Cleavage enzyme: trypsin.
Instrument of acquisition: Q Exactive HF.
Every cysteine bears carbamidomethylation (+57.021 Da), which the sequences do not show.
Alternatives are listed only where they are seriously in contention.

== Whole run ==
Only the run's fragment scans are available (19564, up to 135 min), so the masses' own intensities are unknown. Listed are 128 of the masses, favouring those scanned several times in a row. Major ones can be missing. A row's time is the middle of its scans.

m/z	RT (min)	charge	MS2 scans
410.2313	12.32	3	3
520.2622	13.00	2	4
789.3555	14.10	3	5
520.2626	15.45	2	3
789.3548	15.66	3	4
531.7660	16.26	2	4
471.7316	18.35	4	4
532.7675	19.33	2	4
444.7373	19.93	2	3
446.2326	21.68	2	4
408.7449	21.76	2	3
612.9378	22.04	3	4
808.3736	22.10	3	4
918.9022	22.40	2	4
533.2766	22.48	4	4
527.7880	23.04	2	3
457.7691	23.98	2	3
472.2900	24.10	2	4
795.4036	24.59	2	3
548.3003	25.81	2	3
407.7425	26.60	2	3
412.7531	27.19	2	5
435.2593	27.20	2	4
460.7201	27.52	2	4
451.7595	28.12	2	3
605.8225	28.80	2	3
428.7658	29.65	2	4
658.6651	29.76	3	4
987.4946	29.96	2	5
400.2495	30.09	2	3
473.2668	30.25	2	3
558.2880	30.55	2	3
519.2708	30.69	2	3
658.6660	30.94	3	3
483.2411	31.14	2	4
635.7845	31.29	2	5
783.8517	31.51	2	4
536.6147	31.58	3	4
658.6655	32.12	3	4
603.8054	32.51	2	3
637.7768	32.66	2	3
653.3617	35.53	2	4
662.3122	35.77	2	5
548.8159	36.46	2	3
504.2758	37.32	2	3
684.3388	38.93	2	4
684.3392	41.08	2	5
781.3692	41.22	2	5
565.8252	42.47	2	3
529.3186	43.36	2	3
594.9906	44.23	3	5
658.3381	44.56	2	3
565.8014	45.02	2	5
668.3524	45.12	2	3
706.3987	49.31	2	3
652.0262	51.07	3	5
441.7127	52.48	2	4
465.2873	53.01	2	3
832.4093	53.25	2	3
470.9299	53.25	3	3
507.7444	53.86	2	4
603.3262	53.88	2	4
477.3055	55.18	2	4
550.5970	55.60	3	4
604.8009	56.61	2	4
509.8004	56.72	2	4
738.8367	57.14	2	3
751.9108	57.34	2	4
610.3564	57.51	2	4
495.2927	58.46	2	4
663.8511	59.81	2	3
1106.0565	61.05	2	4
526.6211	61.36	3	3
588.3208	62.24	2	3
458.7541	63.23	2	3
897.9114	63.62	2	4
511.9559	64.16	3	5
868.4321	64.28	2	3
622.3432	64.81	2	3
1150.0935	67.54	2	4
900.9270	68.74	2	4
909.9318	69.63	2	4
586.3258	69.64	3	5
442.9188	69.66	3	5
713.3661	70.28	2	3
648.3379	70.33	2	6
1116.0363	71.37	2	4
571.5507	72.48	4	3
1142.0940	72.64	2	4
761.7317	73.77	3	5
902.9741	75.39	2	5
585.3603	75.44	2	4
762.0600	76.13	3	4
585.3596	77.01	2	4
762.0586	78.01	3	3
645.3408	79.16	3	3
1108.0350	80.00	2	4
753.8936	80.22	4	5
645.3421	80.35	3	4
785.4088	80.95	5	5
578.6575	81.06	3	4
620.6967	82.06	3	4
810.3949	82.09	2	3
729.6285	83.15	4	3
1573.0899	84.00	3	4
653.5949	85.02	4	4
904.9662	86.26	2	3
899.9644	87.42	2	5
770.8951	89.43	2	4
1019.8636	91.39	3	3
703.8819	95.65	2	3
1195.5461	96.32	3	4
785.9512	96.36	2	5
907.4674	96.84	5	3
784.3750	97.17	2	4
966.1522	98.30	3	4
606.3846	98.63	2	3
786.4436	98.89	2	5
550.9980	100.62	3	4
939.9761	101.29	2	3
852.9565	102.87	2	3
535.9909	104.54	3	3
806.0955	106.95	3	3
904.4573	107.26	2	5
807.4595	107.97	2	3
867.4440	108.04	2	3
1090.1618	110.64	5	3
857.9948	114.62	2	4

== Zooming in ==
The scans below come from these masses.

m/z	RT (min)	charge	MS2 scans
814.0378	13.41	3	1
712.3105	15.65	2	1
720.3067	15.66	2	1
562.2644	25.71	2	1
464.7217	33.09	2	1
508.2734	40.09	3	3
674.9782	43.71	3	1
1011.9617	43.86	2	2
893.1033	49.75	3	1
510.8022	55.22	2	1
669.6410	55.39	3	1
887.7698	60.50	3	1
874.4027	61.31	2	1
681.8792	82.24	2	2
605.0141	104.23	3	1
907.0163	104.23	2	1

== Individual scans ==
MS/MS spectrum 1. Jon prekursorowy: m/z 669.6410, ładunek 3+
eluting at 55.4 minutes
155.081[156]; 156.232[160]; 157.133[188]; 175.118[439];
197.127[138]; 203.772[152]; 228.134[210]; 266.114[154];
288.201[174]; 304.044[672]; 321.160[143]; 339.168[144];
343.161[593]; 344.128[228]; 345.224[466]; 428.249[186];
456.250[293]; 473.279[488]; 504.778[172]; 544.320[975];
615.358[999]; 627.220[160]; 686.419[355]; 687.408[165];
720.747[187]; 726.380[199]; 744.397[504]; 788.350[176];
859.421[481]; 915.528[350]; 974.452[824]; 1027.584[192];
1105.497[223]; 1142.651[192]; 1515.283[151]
Best hit: VENLYEGPMDDEAAQGIR, probability 99%
Peak assignments: {"155.081": "internal GP", "175.118": "y1", "228.134": "internal NL", "288.201": "y2", "343.161": "b3", "344.128": "internal PMD", "345.224": "y3", "428.249": "a4", "456.250": "b4", "473.279": "y4", "544.320": "y5", "615.358": "y6", "726.380": "y7-H2O", "744.397": "y7", "788.350": "b7-NH3", "859.421": "y8", "974.452": "y9", "1105.497": "y10"}

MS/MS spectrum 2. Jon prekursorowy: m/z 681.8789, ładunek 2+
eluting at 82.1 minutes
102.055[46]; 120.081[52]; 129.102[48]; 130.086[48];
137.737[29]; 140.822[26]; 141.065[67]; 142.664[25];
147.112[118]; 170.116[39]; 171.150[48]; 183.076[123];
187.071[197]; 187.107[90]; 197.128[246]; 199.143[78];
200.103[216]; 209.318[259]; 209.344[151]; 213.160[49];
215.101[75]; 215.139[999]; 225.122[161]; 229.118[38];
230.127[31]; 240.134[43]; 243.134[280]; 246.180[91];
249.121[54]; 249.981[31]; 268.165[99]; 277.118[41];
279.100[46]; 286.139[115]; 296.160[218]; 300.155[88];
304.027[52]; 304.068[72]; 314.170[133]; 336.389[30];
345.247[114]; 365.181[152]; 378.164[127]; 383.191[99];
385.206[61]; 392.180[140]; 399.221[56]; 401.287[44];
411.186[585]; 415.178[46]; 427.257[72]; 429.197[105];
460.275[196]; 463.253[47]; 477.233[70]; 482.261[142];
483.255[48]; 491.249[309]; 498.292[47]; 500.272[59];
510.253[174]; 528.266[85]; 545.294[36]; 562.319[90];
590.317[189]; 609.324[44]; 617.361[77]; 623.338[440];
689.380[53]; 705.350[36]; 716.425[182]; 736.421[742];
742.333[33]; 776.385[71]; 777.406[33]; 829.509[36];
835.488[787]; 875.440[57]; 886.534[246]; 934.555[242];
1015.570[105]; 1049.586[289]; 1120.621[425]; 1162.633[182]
Best hit: ELADVVLYDVVK, probability 99%
Peak assignments: {"102.055": "a1", "129.102": "y1-H2O", "130.086": "y1-NH3", "147.112": "y1", "171.150": "internal VV-CO", "187.071": "internal AD", "187.107": "internal DV-CO", "199.143": "internal VV", "213.160": "internal VL", "215.101": "internal DV", "215.139": "a2", "225.122": "b2-H2O", "243.134": "b2", "246.180": "y2", "286.139": "internal ADV", "296.160": "b3-H2O", "300.155": "internal LAD", "314.170": "b3", "345.247": "y3", "378.164": "internal YDV", "385.206": "internal ADVV", "392.180": "internal LYD", "399.221": "internal LADV", "411.186": "b4-H2O", "429.197": "b4", "460.275": "y4", "477.233": "internal YDVV", "491.249": "internal VLYD", "500.272": "a5", "510.253": "b5-H2O", "528.266": "b5", "609.324": "b6-H2O", "617.361": "y11++", "623.338": "y5", "736.421": "y6", "835.488": "y7", "934.555": "y8", "1049.586": "y9", "1120.621": "y10"}

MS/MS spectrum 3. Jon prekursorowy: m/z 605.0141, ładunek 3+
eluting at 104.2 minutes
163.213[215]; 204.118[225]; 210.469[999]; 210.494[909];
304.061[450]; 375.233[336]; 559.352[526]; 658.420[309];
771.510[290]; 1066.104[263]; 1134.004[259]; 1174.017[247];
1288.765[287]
Best hit: LPIVNDNFELVALISR, probability 90%
Peak assignments: {"375.233": "y3", "559.352": "y5", "658.420": "y6", "771.510": "y7"}

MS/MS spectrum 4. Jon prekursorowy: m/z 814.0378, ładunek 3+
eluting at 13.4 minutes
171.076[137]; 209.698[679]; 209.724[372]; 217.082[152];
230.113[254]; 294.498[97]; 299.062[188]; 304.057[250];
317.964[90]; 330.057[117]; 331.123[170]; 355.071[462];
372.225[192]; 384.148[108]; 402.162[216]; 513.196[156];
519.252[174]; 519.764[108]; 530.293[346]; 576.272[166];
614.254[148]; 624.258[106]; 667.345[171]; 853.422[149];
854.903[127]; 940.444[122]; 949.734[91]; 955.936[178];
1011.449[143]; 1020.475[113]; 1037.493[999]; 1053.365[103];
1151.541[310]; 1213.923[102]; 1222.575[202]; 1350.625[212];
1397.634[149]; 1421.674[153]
Best hit: TDNAQTTSAEAGAANPSGEHPSAGAK, probability 99%
Peak assignments: {"217.082": "b2", "230.113": "internal QT", "331.123": "b3", "384.148": "b4-H2O", "402.162": "b4", "513.196": "b5-NH3", "519.252": "y11++", "530.293": "y6", "576.272": "y12++", "667.345": "y7", "853.422": "y9", "854.903": "y19++", "940.444": "y10", "955.936": "y21++", "1011.449": "y22-NH3++", "1020.475": "y11-NH3", "1037.493": "y11", "1151.541": "y12", "1222.575": "y13", "1350.625": "y15", "1421.674": "y16"}

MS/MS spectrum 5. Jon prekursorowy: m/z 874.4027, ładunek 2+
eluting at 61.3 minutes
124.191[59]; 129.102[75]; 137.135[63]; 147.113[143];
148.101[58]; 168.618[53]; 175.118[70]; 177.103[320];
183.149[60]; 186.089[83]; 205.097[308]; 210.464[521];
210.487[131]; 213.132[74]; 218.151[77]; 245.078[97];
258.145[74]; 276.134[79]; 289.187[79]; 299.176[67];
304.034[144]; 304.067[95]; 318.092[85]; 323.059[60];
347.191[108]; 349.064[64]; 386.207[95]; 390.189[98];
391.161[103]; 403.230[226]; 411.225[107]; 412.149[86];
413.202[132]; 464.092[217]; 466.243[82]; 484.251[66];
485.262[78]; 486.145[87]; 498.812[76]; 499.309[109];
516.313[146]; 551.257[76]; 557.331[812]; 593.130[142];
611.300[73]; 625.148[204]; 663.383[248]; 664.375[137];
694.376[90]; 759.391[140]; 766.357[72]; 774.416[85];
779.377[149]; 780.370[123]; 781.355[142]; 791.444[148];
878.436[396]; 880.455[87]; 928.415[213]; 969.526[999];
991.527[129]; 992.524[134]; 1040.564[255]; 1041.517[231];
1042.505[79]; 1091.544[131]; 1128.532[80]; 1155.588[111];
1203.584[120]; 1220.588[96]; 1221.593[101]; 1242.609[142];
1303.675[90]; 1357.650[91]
Best hit: GFADDSDAPLSDPLAEK, probability 99%
Peak assignments: {"129.102": "y1-H2O", "147.113": "y1", "177.103": "a2", "205.097": "b2", "258.145": "y2-H2O", "276.134": "b3", "318.092": "internal DDS", "347.191": "y3", "391.161": "b4", "411.225": "internal PLAE", "413.202": "internal PLSD", "485.262": "y9++", "557.331": "y5", "759.391": "y7", "969.526": "y9", "1040.564": "y10", "1155.588": "y11", "1357.650": "y13"}

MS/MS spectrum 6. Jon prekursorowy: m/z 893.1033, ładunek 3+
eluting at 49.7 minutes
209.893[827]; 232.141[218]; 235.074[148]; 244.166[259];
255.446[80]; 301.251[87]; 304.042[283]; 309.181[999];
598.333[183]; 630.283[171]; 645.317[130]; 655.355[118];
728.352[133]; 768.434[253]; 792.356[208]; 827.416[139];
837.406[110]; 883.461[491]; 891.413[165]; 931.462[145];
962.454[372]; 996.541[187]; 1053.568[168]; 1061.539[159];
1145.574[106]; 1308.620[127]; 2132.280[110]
Best hit: ARGDVVGIDLGTTNSCVAVM(ox)EGSQPK, probability 90%
Peak assignments: {"244.166": "y2", "598.333": "b6", "645.317": "y6", "655.355": "b7", "728.352": "y7-CH4SO", "768.434": "b8", "792.356": "y7", "883.461": "b9", "891.413": "y8", "962.454": "y9", "996.541": "b10", "1053.568": "b11", "1061.539": "y10"}

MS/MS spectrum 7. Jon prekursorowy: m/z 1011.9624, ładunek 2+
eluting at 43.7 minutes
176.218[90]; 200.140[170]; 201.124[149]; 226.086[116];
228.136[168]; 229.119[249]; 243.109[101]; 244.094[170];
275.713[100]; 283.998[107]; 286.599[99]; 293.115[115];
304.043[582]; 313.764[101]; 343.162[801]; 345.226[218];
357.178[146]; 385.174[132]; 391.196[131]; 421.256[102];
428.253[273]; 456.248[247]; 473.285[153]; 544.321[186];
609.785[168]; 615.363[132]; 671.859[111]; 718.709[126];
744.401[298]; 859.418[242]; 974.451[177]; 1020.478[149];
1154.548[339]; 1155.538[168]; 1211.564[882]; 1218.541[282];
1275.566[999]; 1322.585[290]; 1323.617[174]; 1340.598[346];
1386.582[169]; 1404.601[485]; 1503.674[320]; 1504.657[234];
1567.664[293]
Against scan 1, the neutral mass is about 16.01 Da heavier. Shared peaks include that scan's b4, y3, y4, y5, y6, y7, y8 and y9.
Best hit: VENLYEGPM(ox)DDEAAQGIR, probability 99%
Peak assignments: {"200.140": "internal NL-CO", "201.124": "a2", "228.136": "internal NL", "229.119": "b2", "244.094": "internal EN", "293.115": "internal YE", "343.162": "b3", "345.226": "y3", "357.178": "internal ENL", "391.196": "internal NLY", "428.253": "a4", "456.248": "b4", "473.285": "y4", "544.321": "y5", "609.785": "y11++", "615.363": "y6", "744.401": "y7", "859.418": "y8", "974.451": "y9", "1154.548": "y11-CH4SO", "1211.564": "y12-CH4SO", "1218.541": "y11", "1275.566": "y12", "1386.582": "y13-H2O", "1404.601": "y13", "1503.674": "y14-CH4SO", "1567.664": "y14"}

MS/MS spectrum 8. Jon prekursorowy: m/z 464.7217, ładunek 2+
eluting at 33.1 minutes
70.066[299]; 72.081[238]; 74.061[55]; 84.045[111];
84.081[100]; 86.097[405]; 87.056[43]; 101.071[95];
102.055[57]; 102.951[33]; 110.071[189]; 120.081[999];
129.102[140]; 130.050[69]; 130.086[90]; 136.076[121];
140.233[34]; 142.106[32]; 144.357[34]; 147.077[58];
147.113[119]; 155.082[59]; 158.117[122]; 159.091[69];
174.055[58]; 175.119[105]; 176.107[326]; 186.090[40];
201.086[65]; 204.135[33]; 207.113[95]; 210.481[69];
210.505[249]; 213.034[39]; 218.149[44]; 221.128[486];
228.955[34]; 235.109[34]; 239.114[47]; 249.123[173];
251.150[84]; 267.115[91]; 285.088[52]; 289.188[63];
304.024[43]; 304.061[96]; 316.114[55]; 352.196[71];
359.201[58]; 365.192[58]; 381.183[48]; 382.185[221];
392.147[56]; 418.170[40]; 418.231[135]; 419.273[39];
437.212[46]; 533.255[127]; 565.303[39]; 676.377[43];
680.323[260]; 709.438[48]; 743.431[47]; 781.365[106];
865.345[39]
Best hit: FTFDEAAK, probability 90%
Peak assignments: {"74.061": "T immonium", "84.045": "E-H2O immonium", "84.081": "K-NH3 immonium", "102.055": "E immonium", "120.081": "F immonium", "129.102": "y1-H2O", "130.086": "y1-NH3", "147.113": "y1", "218.149": "y2", "221.128": "a2", "249.123": "b2", "289.188": "y3", "316.114": "internal DEA", "382.185": "y7-H2O++", "392.147": "internal FDE", "418.231": "y4", "533.255": "y5", "680.323": "y6", "781.365": "y7"}

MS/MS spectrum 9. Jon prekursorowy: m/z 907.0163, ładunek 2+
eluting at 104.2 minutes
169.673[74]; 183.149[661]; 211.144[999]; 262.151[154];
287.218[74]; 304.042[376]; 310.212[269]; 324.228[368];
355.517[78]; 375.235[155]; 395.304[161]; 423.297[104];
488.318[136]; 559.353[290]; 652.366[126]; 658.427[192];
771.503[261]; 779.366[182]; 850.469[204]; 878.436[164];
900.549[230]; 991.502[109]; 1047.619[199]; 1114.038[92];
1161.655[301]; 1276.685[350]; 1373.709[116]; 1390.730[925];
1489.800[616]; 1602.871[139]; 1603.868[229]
Same neutral mass as scan 3, in a different charge state and at about the same time. Recurring here: scan 3's y3, y5, y6 and y7.
Best hit: LPIVNDNFELVALISR, probability 99%
Peak assignments: {"183.149": "a2", "211.144": "b2", "262.151": "y2", "310.212": "internal PIV", "324.228": "b3", "375.235": "y3", "395.304": "a4", "423.297": "b4", "488.318": "y4", "559.353": "y5", "652.366": "b6", "658.427": "y6", "771.503": "y7", "850.469": "y15++", "900.549": "y8", "1047.619": "y9", "1161.655": "y10", "1276.685": "y11", "1373.709": "y12-NH3", "1390.730": "y12", "1489.800": "y13", "1602.871": "y14", "1603.868": "y14 isotope"}

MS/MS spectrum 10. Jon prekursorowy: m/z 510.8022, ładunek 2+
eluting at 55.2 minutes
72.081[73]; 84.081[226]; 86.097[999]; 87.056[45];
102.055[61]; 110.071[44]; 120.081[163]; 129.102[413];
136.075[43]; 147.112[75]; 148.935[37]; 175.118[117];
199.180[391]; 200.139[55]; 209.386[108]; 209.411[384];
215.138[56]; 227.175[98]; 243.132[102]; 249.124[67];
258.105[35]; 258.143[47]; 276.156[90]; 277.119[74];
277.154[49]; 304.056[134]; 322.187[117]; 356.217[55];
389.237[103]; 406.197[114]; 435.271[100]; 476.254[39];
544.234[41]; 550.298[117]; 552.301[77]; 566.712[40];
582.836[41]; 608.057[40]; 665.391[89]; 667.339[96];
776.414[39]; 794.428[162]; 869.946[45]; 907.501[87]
Best hit: ILEIYIEK, probability 99%
Peak assignments: {"84.081": "K-NH3 immonium", "86.097": "L/I immonium", "102.055": "E immonium", "129.102": "y1-H2O", "136.075": "Y immonium", "147.112": "y1", "199.180": "a2", "215.138": "internal LE-CO", "227.175": "b2", "243.132": "internal LE", "258.143": "y2-H2O", "276.156": "y2", "277.154": "internal IY", "356.217": "b3", "389.237": "y3", "406.197": "internal EIY", "552.301": "y4", "665.391": "y5", "776.414": "y6-H2O", "794.428": "y6", "907.501": "y7"}

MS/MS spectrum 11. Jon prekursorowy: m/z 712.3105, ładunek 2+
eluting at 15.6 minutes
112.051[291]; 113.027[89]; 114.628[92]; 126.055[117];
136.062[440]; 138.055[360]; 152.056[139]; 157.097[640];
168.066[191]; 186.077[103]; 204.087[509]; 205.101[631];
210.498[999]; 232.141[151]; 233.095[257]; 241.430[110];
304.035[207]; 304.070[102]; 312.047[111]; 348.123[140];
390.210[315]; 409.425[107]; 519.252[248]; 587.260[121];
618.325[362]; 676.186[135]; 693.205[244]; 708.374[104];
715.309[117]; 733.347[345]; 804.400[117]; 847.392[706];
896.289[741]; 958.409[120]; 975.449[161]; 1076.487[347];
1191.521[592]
Best hit: TMDTQNDVESAGR, probability 99%
Peak assignments: {"205.101": "a2", "232.141": "y2", "233.095": "b2", "348.123": "b3", "390.210": "y4", "519.252": "y5", "587.260": "y11-H2O++", "618.325": "y6", "733.347": "y7", "847.392": "y8", "975.449": "y9", "1076.487": "y10", "1191.521": "y11"}

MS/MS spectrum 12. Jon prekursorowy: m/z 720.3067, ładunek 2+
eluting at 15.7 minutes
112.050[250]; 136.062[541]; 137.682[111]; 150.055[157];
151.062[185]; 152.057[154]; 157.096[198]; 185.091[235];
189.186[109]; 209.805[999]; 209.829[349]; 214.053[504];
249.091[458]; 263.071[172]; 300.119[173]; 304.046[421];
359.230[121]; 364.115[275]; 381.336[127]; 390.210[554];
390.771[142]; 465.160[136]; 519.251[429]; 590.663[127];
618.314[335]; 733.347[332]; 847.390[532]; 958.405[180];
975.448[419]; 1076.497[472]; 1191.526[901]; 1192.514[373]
Compared with scan 11, this peptide measures about 15.99 Da heavier. The peaks in common include that scan's y4, y5, y6, y7, y8, y9, y10 and y11. Shifted by that mass: scan 11's b2 to 249.091, b3 to 364.115.
Best hit: TM(ox)DTQNDVESAGR, probability 99%
Peak assignments: {"185.091": "b2-CH4SO", "249.091": "b2", "263.071": "internal M(ox)D", "300.119": "b3-CH4SO", "364.115": "b3", "390.210": "y4", "465.160": "b4", "519.251": "y5", "618.314": "y6", "733.347": "y7", "847.390": "y8", "975.448": "y9", "1076.497": "y10", "1191.526": "y11"}

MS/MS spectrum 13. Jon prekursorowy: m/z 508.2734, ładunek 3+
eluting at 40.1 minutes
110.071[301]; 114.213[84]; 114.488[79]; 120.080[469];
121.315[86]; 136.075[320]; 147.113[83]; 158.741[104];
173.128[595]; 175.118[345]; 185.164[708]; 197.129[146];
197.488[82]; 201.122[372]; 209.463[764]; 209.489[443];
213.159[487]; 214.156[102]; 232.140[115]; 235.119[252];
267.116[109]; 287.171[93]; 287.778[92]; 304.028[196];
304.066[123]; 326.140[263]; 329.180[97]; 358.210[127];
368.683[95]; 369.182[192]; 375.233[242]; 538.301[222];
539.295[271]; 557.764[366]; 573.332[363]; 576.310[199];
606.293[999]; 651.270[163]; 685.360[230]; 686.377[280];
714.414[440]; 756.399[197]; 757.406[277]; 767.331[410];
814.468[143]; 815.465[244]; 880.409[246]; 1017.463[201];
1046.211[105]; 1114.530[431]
Best hit: IVVPPHLGYGEEGR, probability 99%
Peak assignments: {"110.071": "H immonium", "136.075": "Y immonium", "175.118": "y1", "185.164": "a2", "213.159": "b2", "232.140": "y2", "557.764": "y10++", "606.293": "y11++", "767.331": "y7", "880.409": "y8", "1017.463": "y9", "1114.530": "y10"}

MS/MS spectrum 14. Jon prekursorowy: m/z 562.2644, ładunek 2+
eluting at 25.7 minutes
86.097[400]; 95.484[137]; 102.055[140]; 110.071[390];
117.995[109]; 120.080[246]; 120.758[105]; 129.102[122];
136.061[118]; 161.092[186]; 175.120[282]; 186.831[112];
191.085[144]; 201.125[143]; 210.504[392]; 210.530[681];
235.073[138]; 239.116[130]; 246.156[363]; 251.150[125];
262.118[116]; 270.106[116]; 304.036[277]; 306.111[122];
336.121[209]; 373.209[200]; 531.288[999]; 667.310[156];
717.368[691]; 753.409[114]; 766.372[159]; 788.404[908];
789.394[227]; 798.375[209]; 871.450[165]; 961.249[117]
Best hit: TSM(ox)AWGVEAR, probability 99%
Peak assignments: {"102.055": "E immonium", "161.092": "a2", "175.120": "y1", "246.156": "y2", "306.111": "internal SM(ox)A", "336.121": "b3", "531.288": "y5", "717.368": "y6", "788.404": "y7"}

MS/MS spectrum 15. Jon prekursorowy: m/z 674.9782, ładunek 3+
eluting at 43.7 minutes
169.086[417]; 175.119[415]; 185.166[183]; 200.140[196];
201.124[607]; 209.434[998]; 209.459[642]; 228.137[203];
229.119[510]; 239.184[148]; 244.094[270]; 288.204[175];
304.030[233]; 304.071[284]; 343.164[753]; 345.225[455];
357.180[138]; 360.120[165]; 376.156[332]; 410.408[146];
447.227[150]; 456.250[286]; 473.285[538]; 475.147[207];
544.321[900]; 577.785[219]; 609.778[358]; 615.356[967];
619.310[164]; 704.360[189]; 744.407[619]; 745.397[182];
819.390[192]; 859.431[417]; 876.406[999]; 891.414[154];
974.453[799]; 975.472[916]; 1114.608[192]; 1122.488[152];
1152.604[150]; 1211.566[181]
Same neutral mass as scan 7, in a different charge state and at about the same time. Recurring here: scan 7's y3, y4, y5, y6, y7, y8, y9 and y11++.
Best hit: VENLYEGPM(ox)DDEAAQGIR, probability 90%
Peak assignments: {"175.119": "y1", "200.140": "internal NL-CO", "201.124": "a2", "228.137": "internal NL", "229.119": "b2", "244.094": "internal EN", "288.204": "y2", "343.164": "b3", "345.225": "y3", "357.180": "internal ENL", "456.250": "b4", "473.285": "y4", "544.321": "y5", "609.778": "y11++", "615.356": "y6", "619.310": "b5", "744.407": "y7", "859.431": "y8", "974.453": "y9", "1211.566": "y12-CH4SO"}
Another precursor seems to contribute: DLM(ox)VGDEASELR, 2+, precursor 675.82. Ions: b3 376.156, y6 704.360, y7 819.390, y8 876.406, y9 975.472

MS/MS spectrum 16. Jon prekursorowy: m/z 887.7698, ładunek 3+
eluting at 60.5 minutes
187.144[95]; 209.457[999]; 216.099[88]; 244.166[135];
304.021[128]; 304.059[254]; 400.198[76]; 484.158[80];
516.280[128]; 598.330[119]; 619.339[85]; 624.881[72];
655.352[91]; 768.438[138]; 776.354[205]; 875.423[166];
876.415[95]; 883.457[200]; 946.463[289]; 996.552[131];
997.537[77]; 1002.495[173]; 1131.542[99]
Relative to scan 6, this peptide measures about 16.00 Da lighter. The peaks in common include scan 6's b6, b7, b8, b9, b10 and y2. Moved by the same mass: that scan's y7 to 776.354, y8 to 875.423, y9 to 946.463.
Best hit: ARGDVVGIDLGTTNSCVAVMEGSQPK, probability 90%
Peak assignments: {"216.099": "internal TN", "244.166": "y2", "400.198": "b4", "516.280": "y5", "598.330": "b6", "619.339": "b13-H2O++", "655.352": "b7", "768.438": "b8", "776.354": "y7", "875.423": "y8", "883.457": "b9", "946.463": "y9", "996.552": "b10", "1131.542": "y22++"}

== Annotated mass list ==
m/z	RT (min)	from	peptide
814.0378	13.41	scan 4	TDNAQTTSAEAGAANPSGEHPSAGAK
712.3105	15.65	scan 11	TMDTQNDVESAGR
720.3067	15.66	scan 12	TM(ox)DTQNDVESAGR
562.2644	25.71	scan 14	TSM(ox)AWGVEAR
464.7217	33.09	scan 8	FTFDEAAK
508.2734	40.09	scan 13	IVVPPHLGYGEEGR
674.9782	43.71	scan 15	VENLYEGPM(ox)DDEAAQGIR
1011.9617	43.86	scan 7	VENLYEGPM(ox)DDEAAQGIR
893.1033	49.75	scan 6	ARGDVVGIDLGTTNSCVAVM(ox)EGSQPK
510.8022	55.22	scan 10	ILEIYIEK
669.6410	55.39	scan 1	VENLYEGPMDDEAAQGIR
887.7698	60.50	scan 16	ARGDVVGIDLGTTNSCVAVMEGSQPK
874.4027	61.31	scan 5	GFADDSDAPLSDPLAEK
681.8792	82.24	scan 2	ELADVVLYDVVK
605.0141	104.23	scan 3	LPIVNDNFELVALISR
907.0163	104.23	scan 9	LPIVNDNFELVALISR